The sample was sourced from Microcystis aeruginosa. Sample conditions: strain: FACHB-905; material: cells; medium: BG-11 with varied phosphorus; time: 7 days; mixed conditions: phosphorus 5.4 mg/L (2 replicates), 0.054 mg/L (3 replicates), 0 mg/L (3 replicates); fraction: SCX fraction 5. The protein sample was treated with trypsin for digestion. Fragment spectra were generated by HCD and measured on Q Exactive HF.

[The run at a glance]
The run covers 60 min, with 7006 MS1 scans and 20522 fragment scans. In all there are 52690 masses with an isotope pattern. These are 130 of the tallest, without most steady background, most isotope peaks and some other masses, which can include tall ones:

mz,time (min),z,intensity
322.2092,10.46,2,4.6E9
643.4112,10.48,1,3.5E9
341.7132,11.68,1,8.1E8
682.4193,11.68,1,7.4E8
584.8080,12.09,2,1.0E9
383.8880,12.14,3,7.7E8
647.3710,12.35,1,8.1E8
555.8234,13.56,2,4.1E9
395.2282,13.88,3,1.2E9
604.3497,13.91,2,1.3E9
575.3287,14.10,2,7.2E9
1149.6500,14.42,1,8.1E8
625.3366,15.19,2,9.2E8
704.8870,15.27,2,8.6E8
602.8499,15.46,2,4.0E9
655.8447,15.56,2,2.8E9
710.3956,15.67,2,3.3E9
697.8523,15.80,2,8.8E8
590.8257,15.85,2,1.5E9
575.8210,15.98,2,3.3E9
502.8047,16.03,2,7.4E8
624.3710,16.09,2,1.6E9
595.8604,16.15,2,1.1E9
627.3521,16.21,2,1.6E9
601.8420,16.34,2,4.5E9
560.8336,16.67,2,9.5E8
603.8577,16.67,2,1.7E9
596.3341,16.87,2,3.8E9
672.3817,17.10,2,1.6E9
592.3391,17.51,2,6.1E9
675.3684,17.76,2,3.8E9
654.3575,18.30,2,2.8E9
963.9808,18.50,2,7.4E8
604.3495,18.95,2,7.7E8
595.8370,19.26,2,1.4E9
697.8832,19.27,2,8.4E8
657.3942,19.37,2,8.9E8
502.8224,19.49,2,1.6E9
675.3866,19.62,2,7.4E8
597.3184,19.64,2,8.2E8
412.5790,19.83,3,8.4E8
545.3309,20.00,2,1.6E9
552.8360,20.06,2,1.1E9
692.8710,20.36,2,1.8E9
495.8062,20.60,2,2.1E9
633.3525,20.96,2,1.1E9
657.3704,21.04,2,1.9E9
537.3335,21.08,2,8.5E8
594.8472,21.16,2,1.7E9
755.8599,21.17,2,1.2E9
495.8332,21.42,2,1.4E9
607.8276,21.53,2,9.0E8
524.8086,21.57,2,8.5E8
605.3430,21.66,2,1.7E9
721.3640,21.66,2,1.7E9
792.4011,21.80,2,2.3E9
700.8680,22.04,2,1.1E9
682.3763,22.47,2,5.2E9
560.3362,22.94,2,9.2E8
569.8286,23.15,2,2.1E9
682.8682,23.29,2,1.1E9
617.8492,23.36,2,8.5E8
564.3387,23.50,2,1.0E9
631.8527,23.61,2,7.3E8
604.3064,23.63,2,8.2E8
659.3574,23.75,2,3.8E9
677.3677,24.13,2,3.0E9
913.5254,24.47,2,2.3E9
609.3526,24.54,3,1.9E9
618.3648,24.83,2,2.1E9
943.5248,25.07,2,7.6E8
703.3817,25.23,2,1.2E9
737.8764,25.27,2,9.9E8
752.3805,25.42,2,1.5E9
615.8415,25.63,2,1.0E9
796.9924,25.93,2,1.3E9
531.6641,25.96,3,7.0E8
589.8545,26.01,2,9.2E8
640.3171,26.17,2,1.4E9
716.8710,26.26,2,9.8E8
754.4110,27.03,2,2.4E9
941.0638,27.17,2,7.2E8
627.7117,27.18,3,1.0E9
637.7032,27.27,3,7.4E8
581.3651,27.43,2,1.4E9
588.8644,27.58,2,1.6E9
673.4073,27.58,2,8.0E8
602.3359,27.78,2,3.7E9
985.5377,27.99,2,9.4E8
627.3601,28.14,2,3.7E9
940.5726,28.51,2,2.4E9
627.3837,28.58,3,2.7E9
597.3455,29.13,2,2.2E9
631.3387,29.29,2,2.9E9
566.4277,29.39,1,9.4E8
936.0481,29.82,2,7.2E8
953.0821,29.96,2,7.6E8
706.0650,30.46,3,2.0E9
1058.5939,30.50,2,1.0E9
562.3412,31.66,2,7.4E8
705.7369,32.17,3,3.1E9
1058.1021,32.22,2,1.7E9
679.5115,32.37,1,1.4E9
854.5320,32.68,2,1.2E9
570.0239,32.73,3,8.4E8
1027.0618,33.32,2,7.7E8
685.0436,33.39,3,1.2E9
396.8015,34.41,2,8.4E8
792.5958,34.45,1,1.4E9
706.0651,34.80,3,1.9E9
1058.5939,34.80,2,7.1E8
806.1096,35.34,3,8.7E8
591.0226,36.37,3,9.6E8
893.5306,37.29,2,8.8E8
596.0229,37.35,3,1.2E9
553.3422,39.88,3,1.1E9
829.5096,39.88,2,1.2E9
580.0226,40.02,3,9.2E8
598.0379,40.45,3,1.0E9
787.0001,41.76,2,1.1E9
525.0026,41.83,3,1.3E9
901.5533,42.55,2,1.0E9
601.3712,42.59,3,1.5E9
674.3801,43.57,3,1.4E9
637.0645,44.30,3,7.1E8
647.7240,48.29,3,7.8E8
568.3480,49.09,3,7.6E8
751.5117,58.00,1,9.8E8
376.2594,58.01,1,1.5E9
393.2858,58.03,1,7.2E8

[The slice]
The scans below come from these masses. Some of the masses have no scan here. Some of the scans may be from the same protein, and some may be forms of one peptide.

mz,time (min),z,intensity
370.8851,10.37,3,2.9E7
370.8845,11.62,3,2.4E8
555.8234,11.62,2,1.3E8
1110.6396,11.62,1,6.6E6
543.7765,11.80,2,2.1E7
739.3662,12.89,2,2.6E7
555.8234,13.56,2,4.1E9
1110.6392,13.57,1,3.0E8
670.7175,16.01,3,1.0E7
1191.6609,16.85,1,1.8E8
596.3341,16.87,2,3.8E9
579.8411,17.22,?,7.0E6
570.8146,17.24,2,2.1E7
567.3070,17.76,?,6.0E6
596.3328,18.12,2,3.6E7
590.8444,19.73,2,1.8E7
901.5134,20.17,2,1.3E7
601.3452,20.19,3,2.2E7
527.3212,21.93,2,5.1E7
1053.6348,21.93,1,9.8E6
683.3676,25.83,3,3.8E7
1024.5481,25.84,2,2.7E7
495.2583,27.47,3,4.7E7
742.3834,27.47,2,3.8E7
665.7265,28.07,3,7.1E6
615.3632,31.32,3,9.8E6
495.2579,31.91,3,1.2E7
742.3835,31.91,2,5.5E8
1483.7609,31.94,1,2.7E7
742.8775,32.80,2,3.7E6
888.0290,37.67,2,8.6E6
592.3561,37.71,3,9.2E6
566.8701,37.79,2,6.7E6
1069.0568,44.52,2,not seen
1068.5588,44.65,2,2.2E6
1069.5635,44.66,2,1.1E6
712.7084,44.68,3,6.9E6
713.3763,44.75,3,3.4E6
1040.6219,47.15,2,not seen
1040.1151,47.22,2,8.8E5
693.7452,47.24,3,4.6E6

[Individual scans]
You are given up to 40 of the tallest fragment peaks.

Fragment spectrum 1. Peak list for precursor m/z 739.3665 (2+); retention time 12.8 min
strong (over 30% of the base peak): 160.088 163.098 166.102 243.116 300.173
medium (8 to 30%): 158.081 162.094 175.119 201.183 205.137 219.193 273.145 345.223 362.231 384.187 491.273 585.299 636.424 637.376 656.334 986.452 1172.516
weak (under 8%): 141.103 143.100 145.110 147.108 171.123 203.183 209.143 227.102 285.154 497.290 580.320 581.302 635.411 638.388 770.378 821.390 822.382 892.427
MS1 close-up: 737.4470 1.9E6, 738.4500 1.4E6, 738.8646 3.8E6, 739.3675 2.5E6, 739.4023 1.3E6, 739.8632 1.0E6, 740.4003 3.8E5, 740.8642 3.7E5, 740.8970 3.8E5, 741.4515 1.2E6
Fragment assignments:
175.119,y1 +R
585.299,y5
656.334,y6 +A
770.378,y7 +N
986.452,y9 +SE
362.231,b1 +[iTRAQ8plex]-G
491.273,b2 +E
821.390,b5 +SEN
892.427,b6 +A
384.187,y3-17
Assignment: [iTRAQ8plex]-GESENAPSPER via the M+1 peak - 0.99
Protein: Translation initiation factor IF-2 (infB, B0JU67)

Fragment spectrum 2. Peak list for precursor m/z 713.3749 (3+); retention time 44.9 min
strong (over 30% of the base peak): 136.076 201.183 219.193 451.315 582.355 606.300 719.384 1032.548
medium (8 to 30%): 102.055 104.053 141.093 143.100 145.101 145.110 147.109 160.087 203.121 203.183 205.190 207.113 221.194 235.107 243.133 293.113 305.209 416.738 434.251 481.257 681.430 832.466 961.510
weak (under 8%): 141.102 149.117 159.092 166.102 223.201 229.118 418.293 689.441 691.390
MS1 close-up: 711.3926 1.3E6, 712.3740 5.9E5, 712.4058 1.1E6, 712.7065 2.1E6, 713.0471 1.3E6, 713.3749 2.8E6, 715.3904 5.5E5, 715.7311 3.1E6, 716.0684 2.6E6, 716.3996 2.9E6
Fragment assignments:
451.315,y1 +K[iTRAQ8plex]
582.355,y2 +M
681.430,y3 +V
434.251,b1 +[iTRAQ8plex]-E
606.300,b3 +GD
719.384,b4 +I
832.466,b5 +I
961.510,b6 +E
1032.548,b7 +A
691.390,a4
207.113,int AY-28
229.118,int DI
235.107,int AY
243.133,int IE
293.113,int YE
102.055,imm. E
104.053,imm. M
136.076,imm. Y
305.209,intact tag
Assignment: [iTRAQ8plex]-EGDIIEAYEMVMK[iTRAQ8plex] via the M+2 peak - 0.99
Protein: Translation initiation factor IF-2 (infB, B0JU67)

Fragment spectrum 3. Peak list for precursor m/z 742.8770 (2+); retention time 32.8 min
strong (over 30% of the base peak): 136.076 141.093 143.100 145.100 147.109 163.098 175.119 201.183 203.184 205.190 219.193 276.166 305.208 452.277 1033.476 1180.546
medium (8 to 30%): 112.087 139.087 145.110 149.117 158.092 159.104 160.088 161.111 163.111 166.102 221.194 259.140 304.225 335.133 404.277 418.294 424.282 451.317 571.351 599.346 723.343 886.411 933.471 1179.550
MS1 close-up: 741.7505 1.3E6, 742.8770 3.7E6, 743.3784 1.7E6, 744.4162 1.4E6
Fragment assignments:
175.119,y1 +R
276.166,y2 +T
723.343,y6
886.411,y7 +Y
1033.476,y8 +F
452.277,b1 +[iTRAQ8plex]-F
599.346,b2 +F
933.471,b5 +YGN
158.092,y1-17
259.140,y2-17
424.282,a1
571.351,a2
335.133,int YGN
112.087,imm. R-17
136.076,imm. Y
Assignment: [iTRAQ8plex]-FFYGNFQ[Deamidated]TR - 0.98
Protein: Phycobilisome rod linker polypeptide (cpcC1, B0JHB8)

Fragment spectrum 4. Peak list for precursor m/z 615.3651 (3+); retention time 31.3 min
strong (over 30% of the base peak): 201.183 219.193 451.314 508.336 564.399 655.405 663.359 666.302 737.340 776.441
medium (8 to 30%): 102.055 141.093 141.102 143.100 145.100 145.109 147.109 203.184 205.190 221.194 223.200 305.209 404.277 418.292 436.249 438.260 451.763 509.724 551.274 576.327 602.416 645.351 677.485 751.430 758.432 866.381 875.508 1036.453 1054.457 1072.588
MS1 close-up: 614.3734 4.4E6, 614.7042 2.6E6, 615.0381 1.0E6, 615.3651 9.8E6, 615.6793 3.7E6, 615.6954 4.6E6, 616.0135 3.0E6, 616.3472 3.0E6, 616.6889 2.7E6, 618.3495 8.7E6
Fragment assignments:
451.314,y1 +K[iTRAQ8plex]
508.336,y2 +G
655.405,y3 +F
404.277,b1 +[iTRAQ8plex]-V
576.327,b3 +GD
663.359,b4 +S
776.441,b5 +I
875.508,b6 +V
645.351,b4-18
758.432,b5-18
1072.588,b9-18
305.209,intact tag
Assignment: [iTRAQ8plex]-VGDSIVAGSVFGK[iTRAQ8plex] - 0.90
Protein: Translation initiation factor IF-2 (infB, B0JU67)

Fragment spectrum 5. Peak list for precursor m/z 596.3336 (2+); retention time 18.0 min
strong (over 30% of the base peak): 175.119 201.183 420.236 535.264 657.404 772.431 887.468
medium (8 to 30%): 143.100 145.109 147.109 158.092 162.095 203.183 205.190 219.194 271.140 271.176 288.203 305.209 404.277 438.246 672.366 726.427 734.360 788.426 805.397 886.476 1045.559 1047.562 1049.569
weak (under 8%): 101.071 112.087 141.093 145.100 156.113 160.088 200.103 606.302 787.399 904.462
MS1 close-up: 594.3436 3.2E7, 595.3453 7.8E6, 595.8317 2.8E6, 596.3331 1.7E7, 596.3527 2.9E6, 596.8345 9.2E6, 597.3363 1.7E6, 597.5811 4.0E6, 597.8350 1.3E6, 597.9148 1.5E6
Fragment assignments:
175.119,y1 +R
288.203,y2 +I
657.404,y6
772.431,y7 +D
420.236,b1 +[iTRAQ8plex]-D
535.264,b2 +D
606.302,b3 +A
734.360,b4 +Q
805.397,b5 +A
904.462,b6 +V
158.092,y1-17
271.176,y2-17
787.399,b5-18
200.103,int AQ
271.140,int AQA
101.071,imm. Q
112.087,imm. R-17
Assignment: [iTRAQ8plex]-DDAQAVIR - 0.99
Protein: Phycobilisome rod linker polypeptide (cpcC1, B0JHB8)

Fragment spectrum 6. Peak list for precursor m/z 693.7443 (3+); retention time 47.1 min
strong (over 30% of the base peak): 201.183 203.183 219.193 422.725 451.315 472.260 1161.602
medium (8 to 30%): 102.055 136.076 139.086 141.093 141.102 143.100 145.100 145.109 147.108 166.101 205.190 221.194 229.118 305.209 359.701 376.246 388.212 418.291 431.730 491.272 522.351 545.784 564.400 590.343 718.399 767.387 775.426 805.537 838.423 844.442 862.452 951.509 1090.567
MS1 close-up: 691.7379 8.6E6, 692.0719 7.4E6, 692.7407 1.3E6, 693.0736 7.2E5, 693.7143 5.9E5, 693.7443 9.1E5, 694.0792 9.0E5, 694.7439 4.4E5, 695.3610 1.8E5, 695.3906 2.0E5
Fragment assignments:
451.315,y1 +K[iTRAQ8plex]
564.400,y2 +L
805.537,y5 +LGA
376.246,b1 +[iTRAQ8plex]-A
491.272,b2 +D
590.343,b3 +V
718.399,b4 +Q
775.426,b5 +G
862.452,b6 +S
1090.567,b8 +VE
1161.602,b9 +A
844.442,b6-18
102.055,imm. E
305.209,intact tag
Assignment: [iTRAQ8plex]-ADVQGSVEAILGALK[iTRAQ8plex] - 0.99
Protein: Translation initiation factor IF-2 (infB, B0JU67)

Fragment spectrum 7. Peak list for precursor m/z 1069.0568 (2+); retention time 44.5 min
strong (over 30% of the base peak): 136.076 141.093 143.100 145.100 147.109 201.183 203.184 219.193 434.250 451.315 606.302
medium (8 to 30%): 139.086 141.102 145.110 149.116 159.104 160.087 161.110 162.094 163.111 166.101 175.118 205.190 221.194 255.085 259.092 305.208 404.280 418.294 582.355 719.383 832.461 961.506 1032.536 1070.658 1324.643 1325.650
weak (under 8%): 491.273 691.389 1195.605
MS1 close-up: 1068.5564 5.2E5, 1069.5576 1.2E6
Fragment assignments:
451.315,y1 +K[iTRAQ8plex]
582.355,y2 +M
434.250,b1 +[iTRAQ8plex]-E
491.273,b2 +G
606.302,b3 +D
719.383,b4 +I
832.461,b5 +I
961.506,b6 +E
1032.536,b7 +A
1195.605,b8 +Y
1324.643,b9 +E
691.389,a4
136.076,imm. Y
305.208,intact tag
1325.650,b9 13C
Assignment: [iTRAQ8plex]-EGDIIEAYEMVMK[iTRAQ8plex] via the M+1 peak - 0.99
Protein: Translation initiation factor IF-2 (infB, B0JU67)

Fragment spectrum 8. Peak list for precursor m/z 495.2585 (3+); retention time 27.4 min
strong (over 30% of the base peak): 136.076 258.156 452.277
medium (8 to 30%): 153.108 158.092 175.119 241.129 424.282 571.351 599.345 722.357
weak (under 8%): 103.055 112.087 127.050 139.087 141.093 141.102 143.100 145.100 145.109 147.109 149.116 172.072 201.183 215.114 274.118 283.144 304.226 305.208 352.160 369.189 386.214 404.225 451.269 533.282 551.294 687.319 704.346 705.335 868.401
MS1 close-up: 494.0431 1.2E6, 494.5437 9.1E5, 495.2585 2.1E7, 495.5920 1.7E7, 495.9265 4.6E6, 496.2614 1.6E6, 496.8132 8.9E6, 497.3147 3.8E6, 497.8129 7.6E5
Relative to scan 3, this peptide measures about 0.99 Da lighter. Recurring here: that scan's b1, b2 and y1. Shifted by that mass: that scan's y6 to 722.357.
Fragment assignments:
175.119,y1 +R
404.225,y3 +QT
551.294,y4 +F
722.357,y6 +GN
452.277,b1 +[iTRAQ8plex]-F
599.345,b2 +F
158.092,y1-17
258.156,y2-18
386.214,y3-18
533.282,y4-18
704.346,y6-18
705.335,y6-17
868.401,y7-17
424.282,a1
571.351,a2
172.072,int GN
112.087,imm. R-17
136.076,imm. Y
Assignment: [iTRAQ8plex]-FFYGNFQTR - 0.99
Protein: Phycobilisome rod linker polypeptide (cpcC1, B0JHB8)

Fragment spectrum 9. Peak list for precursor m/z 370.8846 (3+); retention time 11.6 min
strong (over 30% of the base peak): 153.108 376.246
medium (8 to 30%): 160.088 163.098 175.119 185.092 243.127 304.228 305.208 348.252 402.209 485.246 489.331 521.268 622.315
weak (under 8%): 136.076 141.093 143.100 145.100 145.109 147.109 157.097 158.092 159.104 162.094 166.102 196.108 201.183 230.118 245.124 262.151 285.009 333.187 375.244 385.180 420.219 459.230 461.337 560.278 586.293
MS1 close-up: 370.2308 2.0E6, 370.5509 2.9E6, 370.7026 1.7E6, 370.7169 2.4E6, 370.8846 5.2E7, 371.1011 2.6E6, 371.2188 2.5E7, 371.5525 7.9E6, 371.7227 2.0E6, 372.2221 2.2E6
Fragment assignments:
175.119,y1 +R
262.151,y2 +S
333.187,y3 +A
420.219,y4 +S
521.268,y5 +T
622.315,y6 +T
376.246,b1 +[iTRAQ8plex]-A
489.331,b2 +I
158.092,y1-17
245.124,y2-17
402.209,y4-18
348.252,a1
461.337,a2
Assignment: [iTRAQ8plex]-AITTSASR - 0.99
Protein: Phycobilisome rod linker polypeptide (cpcC1, B0JHB8)

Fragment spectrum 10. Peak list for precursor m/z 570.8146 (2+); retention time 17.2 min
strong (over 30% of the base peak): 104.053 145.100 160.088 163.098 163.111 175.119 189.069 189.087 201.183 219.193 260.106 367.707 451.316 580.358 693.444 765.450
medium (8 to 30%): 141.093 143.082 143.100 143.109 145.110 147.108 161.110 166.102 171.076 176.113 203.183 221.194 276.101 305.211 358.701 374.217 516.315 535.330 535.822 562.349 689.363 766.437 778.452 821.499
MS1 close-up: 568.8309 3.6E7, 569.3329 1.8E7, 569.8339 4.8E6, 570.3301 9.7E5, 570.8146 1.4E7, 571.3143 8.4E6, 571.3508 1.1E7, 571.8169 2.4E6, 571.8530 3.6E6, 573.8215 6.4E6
Fragment assignments:
451.316,y1 +K[iTRAQ8plex]
580.358,y2 +E
693.444,y3 +I
821.499,y5 +GA
189.087,b2 +TS
562.349,y2-18
171.076,b2-18
260.106,int MGA
276.101,int SMG
104.053,imm. M
305.211,intact tag
Assignment: TSMGAIEK[iTRAQ8plex] - 0.99
Protein: Ribosome-recycling factor (frr, B0JKT7)

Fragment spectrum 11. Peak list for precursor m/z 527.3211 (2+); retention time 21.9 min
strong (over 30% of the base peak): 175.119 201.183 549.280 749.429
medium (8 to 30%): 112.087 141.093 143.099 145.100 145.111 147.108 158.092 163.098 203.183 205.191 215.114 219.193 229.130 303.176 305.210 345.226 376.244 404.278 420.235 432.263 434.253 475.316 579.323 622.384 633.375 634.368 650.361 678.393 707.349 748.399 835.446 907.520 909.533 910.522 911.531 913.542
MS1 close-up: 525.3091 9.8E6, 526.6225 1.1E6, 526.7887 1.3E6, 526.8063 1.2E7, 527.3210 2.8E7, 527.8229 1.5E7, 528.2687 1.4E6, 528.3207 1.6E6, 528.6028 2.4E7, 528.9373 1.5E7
Fragment assignments:
175.119,y1 +R
432.263,y4 +TVG
579.323,y5 +F
678.393,y6 +V
376.244,b1 +[iTRAQ8plex]-A
475.316,b2 +V
622.384,b3 +F
158.092,y1-17
215.114,y2-17
112.087,imm. R-17
305.210,intact tag
Assignment: [iTRAQ8plex]-AVFTVGR - 0.98
Protein: Translation initiation factor IF-2 (infB, B0JU67)

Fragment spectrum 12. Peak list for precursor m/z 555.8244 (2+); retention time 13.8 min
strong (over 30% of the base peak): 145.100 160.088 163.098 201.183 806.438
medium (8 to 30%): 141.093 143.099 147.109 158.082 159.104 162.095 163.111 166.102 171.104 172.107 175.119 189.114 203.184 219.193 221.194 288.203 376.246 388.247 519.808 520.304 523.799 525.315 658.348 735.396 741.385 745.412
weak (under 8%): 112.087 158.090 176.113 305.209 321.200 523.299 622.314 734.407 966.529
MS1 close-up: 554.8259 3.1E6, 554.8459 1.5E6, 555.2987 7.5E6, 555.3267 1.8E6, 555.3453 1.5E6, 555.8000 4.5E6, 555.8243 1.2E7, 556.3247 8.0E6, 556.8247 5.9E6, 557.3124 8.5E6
Same neutral mass as scan 9, at another charge, but 2 min later. Recurring here: that scan's b1, y1 and y6.
Fragment assignments:
175.119,y1 +R
622.314,y6
735.396,y7 +I
376.246,b1 +[iTRAQ8plex]-A
158.090,y1-17
112.087,imm. R-17
Assignment: [iTRAQ8plex]-AITTSASR - 0.90
Protein: Phycobilisome rod linker polypeptide (cpcC1, B0JHB8)

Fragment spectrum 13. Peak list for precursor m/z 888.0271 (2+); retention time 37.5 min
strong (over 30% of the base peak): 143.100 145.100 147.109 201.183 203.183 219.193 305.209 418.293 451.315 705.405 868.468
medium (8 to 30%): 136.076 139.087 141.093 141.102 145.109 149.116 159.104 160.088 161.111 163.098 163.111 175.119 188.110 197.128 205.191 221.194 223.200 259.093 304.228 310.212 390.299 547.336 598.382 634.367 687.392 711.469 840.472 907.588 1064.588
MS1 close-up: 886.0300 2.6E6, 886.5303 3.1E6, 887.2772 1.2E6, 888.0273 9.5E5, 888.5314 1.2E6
Fragment assignments:
451.315,y1 +K[iTRAQ8plex]
598.382,y2 +F
711.469,y3 +L
907.588,y5 +PV
418.293,b1 +[iTRAQ8plex]-L
547.336,b2 +E
634.367,b3 +S
705.405,b4 +A
868.468,b5 +Y
1064.588,b7 +PV
687.392,b4-18
390.299,a1
840.472,a5
310.212,int PVL
136.076,imm. Y
305.209,intact tag
Assignment: [iTRAQ8plex]-LESAYPVLFK[iTRAQ8plex] - 0.99
Protein: Glycine dehydrogenase (decarboxylating) (gcvP, B0JQ00)

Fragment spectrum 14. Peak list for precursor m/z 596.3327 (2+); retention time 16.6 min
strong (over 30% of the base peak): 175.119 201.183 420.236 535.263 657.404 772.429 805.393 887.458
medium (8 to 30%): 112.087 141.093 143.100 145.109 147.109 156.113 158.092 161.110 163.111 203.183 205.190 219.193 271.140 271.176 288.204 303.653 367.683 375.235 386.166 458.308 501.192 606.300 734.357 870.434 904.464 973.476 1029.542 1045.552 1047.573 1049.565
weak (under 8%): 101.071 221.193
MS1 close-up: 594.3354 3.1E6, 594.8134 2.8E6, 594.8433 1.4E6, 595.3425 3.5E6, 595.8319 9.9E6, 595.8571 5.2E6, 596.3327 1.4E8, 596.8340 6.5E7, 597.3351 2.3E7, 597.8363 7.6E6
The same precursor as scan 5. Recurring here: scan 5's b3, b4, b5, b6, y1, y2, y6 and y7.
Fragment assignments:
175.119,y1 +R
288.204,y2 +I
458.308,y4 +AV
657.404,y6 +AQ
772.429,y7 +D
420.236,b1 +[iTRAQ8plex]-D
535.263,b2 +D
606.300,b3 +A
734.357,b4 +Q
805.393,b5 +A
904.464,b6 +V
158.092,y1-17
271.176,y2-17
271.140,int AQA
386.166,int DAQA
101.071,imm. Q
112.087,imm. R-17
Assignment: [iTRAQ8plex]-DDAQAVIR - 0.99
Protein: Phycobilisome rod linker polypeptide (cpcC1, B0JHB8)

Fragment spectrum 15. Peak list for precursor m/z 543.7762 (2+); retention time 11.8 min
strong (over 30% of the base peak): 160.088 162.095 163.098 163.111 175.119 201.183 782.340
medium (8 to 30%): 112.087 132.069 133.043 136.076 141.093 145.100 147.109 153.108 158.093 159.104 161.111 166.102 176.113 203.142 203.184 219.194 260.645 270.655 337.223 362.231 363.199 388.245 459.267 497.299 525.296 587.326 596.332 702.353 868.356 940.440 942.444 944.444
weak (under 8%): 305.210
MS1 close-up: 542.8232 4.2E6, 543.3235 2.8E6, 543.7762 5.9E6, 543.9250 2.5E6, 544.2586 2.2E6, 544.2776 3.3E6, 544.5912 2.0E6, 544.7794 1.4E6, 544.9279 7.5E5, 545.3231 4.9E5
Fragment assignments:
175.119,y1 +R
362.231,b1 +[iTRAQ8plex]-G
525.296,b2 +Y
596.332,b3 +A
158.093,y1-17
497.299,a2
112.087,imm. R-17
136.076,imm. Y
305.210,intact tag
Assignment: [iTRAQ8plex]-GYANSDR - 0.95
Protein: Phycobilisome rod linker polypeptide (cpcC1, B0JHB8)

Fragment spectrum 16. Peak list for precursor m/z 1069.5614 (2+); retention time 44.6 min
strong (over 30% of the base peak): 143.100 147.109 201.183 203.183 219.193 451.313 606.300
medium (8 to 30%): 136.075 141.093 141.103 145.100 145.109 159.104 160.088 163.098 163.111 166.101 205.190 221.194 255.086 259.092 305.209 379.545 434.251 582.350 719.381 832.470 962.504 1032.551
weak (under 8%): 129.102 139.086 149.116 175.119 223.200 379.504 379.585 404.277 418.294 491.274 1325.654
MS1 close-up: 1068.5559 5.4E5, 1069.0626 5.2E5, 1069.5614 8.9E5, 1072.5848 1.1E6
Fragment assignments:
451.313,y1 +K[iTRAQ8plex]
582.350,y2 +M
434.251,b1 +[iTRAQ8plex]-E
491.274,b2 +G
606.300,b3 +D
719.381,b4 +I
832.470,b5 +I
1032.551,b7 +EA
136.075,imm. Y
305.209,intact tag
Assignment: [iTRAQ8plex]-EGDIIEAYEMVMK[iTRAQ8plex] via the M+2 peak - 0.99
Protein: Translation initiation factor IF-2 (infB, B0JU67)

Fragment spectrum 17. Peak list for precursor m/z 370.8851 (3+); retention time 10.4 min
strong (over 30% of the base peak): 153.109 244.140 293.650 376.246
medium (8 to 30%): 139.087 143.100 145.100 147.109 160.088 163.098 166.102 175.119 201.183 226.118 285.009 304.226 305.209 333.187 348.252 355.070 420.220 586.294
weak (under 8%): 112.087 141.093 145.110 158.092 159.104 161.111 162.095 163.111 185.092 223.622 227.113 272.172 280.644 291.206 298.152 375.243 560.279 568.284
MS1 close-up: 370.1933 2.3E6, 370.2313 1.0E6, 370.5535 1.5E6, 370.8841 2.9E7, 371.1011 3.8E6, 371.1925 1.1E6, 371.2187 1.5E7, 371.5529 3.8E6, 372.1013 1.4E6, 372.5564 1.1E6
Same precursor as scan 9. Shared peaks include scan 9's b1, y1, y3 and y4.
Fragment assignments:
175.119,y1 +R
333.187,y3 +AS
420.220,y4 +S
376.246,b1 +[iTRAQ8plex]-A
158.092,y1-17
244.140,y2-18
348.252,a1
112.087,imm. R-17
Assignment: [iTRAQ8plex]-AITTSASR - 0.98
Protein: Phycobilisome rod linker polypeptide (cpcC1, B0JHB8)

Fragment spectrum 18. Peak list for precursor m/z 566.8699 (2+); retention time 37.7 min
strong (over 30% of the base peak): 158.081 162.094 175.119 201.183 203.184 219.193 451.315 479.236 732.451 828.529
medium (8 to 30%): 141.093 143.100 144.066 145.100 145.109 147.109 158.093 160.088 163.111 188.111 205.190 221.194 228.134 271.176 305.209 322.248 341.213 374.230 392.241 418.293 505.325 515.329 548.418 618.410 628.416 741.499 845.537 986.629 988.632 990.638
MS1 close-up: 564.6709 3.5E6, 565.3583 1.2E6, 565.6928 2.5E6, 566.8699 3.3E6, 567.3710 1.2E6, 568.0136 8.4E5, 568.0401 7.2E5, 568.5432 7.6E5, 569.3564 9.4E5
Fragment assignments:
175.119,y1 +R
515.329,y4 +NLL
628.416,y5 +L
741.499,y6 +L
392.241,b1 +[iTRAQ8plex]-S
505.325,b2 +L
618.410,b3 +L
732.451,b4 +N
845.537,b5 +L
158.093,y1-17
271.176,y2-17
305.209,intact tag
Assignment: [iTRAQ8plex]-SLLNLLR - 0.98
Protein: Urease accessory protein UreF (ureF, B0JS46)

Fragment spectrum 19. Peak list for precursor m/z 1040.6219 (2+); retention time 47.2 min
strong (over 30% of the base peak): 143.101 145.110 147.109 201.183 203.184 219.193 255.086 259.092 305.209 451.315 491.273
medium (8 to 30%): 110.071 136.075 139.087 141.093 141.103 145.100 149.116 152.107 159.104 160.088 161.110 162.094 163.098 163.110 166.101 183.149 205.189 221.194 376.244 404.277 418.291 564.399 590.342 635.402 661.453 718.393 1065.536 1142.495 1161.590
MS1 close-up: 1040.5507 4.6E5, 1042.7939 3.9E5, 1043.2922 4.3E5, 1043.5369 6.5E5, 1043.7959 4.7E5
Fragment assignments:
451.315,y1 +K[iTRAQ8plex]
564.399,y2 +L
376.244,b1 +[iTRAQ8plex]-A
491.273,b2 +D
590.342,b3 +V
718.393,b4 +Q
1161.590,b9
305.209,intact tag
Assignment: [iTRAQ8plex]-ADVQGSVEAILGALK[iTRAQ8plex] via the M+1 peak - 0.99
Protein: Translation initiation factor IF-2 (infB, B0JU67)

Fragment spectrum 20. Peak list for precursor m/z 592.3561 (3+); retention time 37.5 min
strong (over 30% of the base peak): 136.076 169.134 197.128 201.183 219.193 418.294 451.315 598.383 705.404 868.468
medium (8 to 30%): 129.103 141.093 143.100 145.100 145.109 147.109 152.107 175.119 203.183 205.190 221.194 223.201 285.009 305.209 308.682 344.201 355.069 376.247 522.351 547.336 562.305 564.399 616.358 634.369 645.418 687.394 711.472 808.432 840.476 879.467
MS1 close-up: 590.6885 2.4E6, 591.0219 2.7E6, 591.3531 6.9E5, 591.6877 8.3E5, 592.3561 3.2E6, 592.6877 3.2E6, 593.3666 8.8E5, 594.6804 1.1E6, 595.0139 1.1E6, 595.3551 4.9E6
Same neutral mass as scan 13, at another charge and at about the same time. Shared peaks include scan 13's b1, b2, b3, b4, b5, y1, y2 and y3.
Fragment assignments:
451.315,y1 +K[iTRAQ8plex]
598.383,y2 +F
711.472,y3 +L
418.294,b1 +[iTRAQ8plex]-L
547.336,b2 +E
634.369,b3 +S
705.404,b4 +A
868.468,b5 +Y
616.358,b3-18
687.394,b4-18
840.476,a5
169.134,int PV-28
197.128,int PV
136.076,imm. Y
305.209,intact tag
Assignment: [iTRAQ8plex]-LESAYPVLFK[iTRAQ8plex] - 0.99
Protein: Glycine dehydrogenase (decarboxylating) (gcvP, B0JQ00)

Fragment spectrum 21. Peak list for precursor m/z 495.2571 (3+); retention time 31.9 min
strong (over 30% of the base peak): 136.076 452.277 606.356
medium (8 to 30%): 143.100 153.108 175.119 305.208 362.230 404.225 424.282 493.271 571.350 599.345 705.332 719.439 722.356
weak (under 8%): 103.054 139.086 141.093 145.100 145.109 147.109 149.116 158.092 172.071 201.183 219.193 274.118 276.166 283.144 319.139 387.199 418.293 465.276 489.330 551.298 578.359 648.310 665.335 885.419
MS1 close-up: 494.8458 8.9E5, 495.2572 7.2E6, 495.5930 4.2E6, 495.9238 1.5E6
The same precursor as scan 8, but 4 min later. Shared peaks include that scan's b1, b2, y1, y3, y4 and y6.
Fragment assignments:
175.119,y1 +R
276.166,y2 +T
404.225,y3 +Q
551.298,y4 +F
665.335,y5 +N
722.356,y6 +G
885.419,y7 +Y
452.277,b1 +[iTRAQ8plex]-F
599.345,b2 +F
158.092,y1-17
387.199,y3-17
648.310,y5-17
705.332,y6-17
424.282,a1
571.350,a2
172.071,int GN
319.139,int GNF
136.076,imm. Y
Assignment: [iTRAQ8plex]-FFYGNFQTR - 0.99
Protein: Phycobilisome rod linker polypeptide (cpcC1, B0JHB8)

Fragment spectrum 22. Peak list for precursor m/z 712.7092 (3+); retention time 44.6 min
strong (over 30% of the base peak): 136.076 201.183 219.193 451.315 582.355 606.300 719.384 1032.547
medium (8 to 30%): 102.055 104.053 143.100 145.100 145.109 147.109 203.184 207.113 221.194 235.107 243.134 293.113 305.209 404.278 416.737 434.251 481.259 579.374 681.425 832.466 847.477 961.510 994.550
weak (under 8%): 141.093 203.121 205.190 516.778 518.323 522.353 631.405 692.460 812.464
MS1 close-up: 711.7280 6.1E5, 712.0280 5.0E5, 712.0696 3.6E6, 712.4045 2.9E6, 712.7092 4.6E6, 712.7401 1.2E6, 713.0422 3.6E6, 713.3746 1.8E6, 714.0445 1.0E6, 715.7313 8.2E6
Fragment assignments:
451.315,y1 +K[iTRAQ8plex]
582.355,y2 +M
681.425,y3 +V
812.464,y4 +M
434.251,b1 +[iTRAQ8plex]-E
606.300,b3 +GD
719.384,b4 +I
832.466,b5 +I
961.510,b6 +E
1032.547,b7 +A
207.113,int AY-28
235.107,int AY
243.134,int IE
293.113,int YE
102.055,imm. E
104.053,imm. M
136.076,imm. Y
305.209,intact tag
Assignment: [iTRAQ8plex]-EGDIIEAYEMVMK[iTRAQ8plex] - 0.99
Protein: Translation initiation factor IF-2 (infB, B0JU67)

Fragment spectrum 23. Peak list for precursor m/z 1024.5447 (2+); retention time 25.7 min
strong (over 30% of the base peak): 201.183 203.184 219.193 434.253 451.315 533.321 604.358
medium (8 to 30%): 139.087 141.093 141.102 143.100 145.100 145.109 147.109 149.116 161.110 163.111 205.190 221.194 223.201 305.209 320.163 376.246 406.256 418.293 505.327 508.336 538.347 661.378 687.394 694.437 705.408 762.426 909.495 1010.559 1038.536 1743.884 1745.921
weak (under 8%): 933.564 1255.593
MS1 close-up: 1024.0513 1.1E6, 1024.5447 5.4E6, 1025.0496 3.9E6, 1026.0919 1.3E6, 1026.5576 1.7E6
Fragment assignments:
451.315,y1 +K[iTRAQ8plex]
538.347,y2 +S
694.437,y4 +GV
1010.559,y7 +C[Carbamidomethyl]GV
434.253,b1 +[iTRAQ8plex]-E
533.321,b2 +V
604.358,b3 +A
705.408,b4 +T
762.426,b5 +G
909.495,b6 +F
1038.536,b7 +E
1255.593,b9 +C[Carbamidomethyl]G
687.394,b4-18
406.256,a1
505.327,a2
305.209,intact tag
Assignment: [iTRAQ8plex]-EVATGFEC[Carbamidomethyl]GVGVSK[iTRAQ8plex] - 0.99
Protein: Translation initiation factor IF-2 (infB, B0JU67)

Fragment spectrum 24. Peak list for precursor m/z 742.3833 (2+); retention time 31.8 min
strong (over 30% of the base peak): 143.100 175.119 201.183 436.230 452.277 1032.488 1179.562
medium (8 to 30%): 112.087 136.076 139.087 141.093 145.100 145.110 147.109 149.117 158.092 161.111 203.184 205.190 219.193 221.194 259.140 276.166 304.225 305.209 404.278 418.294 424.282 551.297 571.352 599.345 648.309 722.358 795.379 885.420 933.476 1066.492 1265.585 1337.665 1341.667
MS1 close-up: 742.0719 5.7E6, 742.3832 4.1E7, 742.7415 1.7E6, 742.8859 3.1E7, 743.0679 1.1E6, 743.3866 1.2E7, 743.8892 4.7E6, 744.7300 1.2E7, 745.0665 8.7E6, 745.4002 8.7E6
The same neutral mass as scan 8, in a different charge state, but 4 min later. The peaks in common include that scan's b1, b2, y1, y4 and y6.
Fragment assignments:
175.119,y1 +R
276.166,y2 +T
551.297,y4 +FQ
722.358,y6 +GN
885.420,y7 +Y
1032.488,y8 +F
452.277,b1 +[iTRAQ8plex]-F
599.345,b2 +F
933.476,b5 +YGN
158.092,y1-17
259.140,y2-17
648.309,y5-17
424.282,a1
571.352,a2
112.087,imm. R-17
136.076,imm. Y
Assignment: [iTRAQ8plex]-FFYGNFQTR - 0.99
Protein: Phycobilisome rod linker polypeptide (cpcC1, B0JHB8)

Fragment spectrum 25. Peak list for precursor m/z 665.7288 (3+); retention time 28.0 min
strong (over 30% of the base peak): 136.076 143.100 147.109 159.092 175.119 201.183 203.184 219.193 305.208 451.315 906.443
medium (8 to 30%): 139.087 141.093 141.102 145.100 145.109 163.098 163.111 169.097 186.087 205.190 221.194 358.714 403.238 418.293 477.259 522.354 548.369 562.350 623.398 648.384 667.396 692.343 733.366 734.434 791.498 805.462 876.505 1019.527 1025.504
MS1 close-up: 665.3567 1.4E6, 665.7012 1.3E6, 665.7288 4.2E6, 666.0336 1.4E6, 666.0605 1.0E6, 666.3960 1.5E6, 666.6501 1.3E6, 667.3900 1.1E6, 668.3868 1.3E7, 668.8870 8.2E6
Fragment assignments:
451.315,y1 +K[iTRAQ8plex]
734.434,b5
805.462,b6 +A
876.505,b7 +A
562.350,y2-17
548.369,a3
Assignment: [iTRAQ8plex]-TGLSAAAGQELLQK[iTRAQ8plex] - 0.90
Protein: N-acetylmuramic acid 6-phosphate etherase (murQ, B0JQG3)
Likely interfering peptide: [iTRAQ8plex]-GDGTGVDIWPATAK[iTRAQ8plex], charge 3, m/z 666.03; its peaks: b2 477.259, y2 522.354, y3 623.398, y5 791.498, b7 906.443, b8 1019.527

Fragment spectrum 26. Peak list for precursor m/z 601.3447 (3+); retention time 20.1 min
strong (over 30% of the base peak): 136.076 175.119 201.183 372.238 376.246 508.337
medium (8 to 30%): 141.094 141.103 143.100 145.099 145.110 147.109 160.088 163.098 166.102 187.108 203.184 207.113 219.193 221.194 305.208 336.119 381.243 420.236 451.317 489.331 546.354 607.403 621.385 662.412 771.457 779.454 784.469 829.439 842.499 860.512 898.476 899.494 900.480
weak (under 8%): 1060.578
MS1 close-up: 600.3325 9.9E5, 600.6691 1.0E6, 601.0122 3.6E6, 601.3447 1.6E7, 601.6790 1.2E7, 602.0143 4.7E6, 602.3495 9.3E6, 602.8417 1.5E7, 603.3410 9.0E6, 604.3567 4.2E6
Fragment assignments:
451.317,y1 +K[iTRAQ8plex]
508.337,y2 +G
607.403,y3 +V
779.454,y5 +GD
376.246,b1 +[iTRAQ8plex]-A
489.331,b2 +L
546.354,b3 +G
860.512,b7
771.457,b6-18
842.499,b7-18
336.119,int YGD
136.076,imm. Y
Assignment: [iTRAQ8plex]-ALGGSVAYGDVGK[iTRAQ8plex] - 0.99
Protein: Phycobilisome rod linker polypeptide (cpcC1, B0JHB8)

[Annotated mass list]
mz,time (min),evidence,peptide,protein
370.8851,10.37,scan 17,[iTRAQ8plex]-AITTSASR,cpcC1
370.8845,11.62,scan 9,[iTRAQ8plex]-AITTSASR,cpcC1
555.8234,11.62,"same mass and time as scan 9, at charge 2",[iTRAQ8plex]-AITTSASR,cpcC1
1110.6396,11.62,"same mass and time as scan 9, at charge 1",[iTRAQ8plex]-AITTSASR,cpcC1
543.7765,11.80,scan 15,[iTRAQ8plex]-GYANSDR,cpcC1
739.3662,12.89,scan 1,[iTRAQ8plex]-GESENAPSPER via the M+1 peak,infB
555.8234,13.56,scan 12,[iTRAQ8plex]-AITTSASR,cpcC1
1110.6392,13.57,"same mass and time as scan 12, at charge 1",[iTRAQ8plex]-AITTSASR,cpcC1
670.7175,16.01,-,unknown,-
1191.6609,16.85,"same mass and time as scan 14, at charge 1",[iTRAQ8plex]-DDAQAVIR,cpcC1
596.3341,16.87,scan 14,[iTRAQ8plex]-DDAQAVIR,cpcC1
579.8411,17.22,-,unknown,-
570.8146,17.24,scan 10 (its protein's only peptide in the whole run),TSMGAIEK[iTRAQ8plex],frr (rests on one peptide)
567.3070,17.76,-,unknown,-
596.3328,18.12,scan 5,[iTRAQ8plex]-DDAQAVIR,cpcC1
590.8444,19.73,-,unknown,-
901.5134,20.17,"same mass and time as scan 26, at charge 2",[iTRAQ8plex]-ALGGSVAYGDVGK[iTRAQ8plex],cpcC1
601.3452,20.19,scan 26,[iTRAQ8plex]-ALGGSVAYGDVGK[iTRAQ8plex],cpcC1
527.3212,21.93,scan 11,[iTRAQ8plex]-AVFTVGR,infB
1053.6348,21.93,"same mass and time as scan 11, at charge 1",[iTRAQ8plex]-AVFTVGR,infB
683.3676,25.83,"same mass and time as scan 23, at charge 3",[iTRAQ8plex]-EVATGFEC[Carbamidomethyl]GVGVSK[iTRAQ8plex],infB
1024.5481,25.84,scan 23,[iTRAQ8plex]-EVATGFEC[Carbamidomethyl]GVGVSK[iTRAQ8plex],infB
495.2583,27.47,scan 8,[iTRAQ8plex]-FFYGNFQTR,cpcC1
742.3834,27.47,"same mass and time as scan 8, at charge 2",[iTRAQ8plex]-FFYGNFQTR,cpcC1
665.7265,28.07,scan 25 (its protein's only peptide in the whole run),[iTRAQ8plex]-TGLSAAAGQELLQK[iTRAQ8plex],murQ (rests on one peptide)
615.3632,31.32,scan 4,[iTRAQ8plex]-VGDSIVAGSVFGK[iTRAQ8plex],infB
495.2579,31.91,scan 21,[iTRAQ8plex]-FFYGNFQTR,cpcC1
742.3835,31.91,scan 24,[iTRAQ8plex]-FFYGNFQTR,cpcC1
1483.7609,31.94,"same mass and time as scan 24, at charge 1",[iTRAQ8plex]-FFYGNFQTR,cpcC1
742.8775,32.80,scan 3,[iTRAQ8plex]-FFYGNFQ[Deamidated]TR,cpcC1
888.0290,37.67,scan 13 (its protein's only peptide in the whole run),[iTRAQ8plex]-LESAYPVLFK[iTRAQ8plex],gcvP (rests on one peptide)
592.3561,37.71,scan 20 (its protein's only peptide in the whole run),[iTRAQ8plex]-LESAYPVLFK[iTRAQ8plex],gcvP (rests on one peptide)
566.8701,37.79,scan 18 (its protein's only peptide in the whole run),[iTRAQ8plex]-SLLNLLR,ureF (rests on one peptide)
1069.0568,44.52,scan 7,[iTRAQ8plex]-EGDIIEAYEMVMK[iTRAQ8plex] via the M+1 peak,infB
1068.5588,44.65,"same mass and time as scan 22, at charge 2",[iTRAQ8plex]-EGDIIEAYEMVMK[iTRAQ8plex],infB
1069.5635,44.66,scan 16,[iTRAQ8plex]-EGDIIEAYEMVMK[iTRAQ8plex] via the M+2 peak,infB
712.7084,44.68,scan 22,[iTRAQ8plex]-EGDIIEAYEMVMK[iTRAQ8plex],infB
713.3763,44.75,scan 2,[iTRAQ8plex]-EGDIIEAYEMVMK[iTRAQ8plex] via the M+2 peak,infB
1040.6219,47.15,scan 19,[iTRAQ8plex]-ADVQGSVEAILGALK[iTRAQ8plex] via the M+1 peak,infB
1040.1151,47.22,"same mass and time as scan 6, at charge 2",[iTRAQ8plex]-ADVQGSVEAILGALK[iTRAQ8plex],infB
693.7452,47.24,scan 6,[iTRAQ8plex]-ADVQGSVEAILGALK[iTRAQ8plex],infB

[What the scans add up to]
- Scans 1, 2, 4, 6, 7, 11, 16, 19, 22 and 23: 6 peptides of Translation initiation factor IF-2 (infB, B0JU67). These scans cover residues 210-220, 710-722, 815-829, 922-928, 973-986 and 992-1004 of its 1010 residues.
- Scans 3, 5, 8, 9, 12, 14, 15, 17, 21, 24 and 26: 5 peptides of Phycobilisome rod linker polypeptide (cpcC1, B0JHB8). These scans cover residues 2-9, 30-37, 86-94, 174-180 and 226-238 of its 292 residues.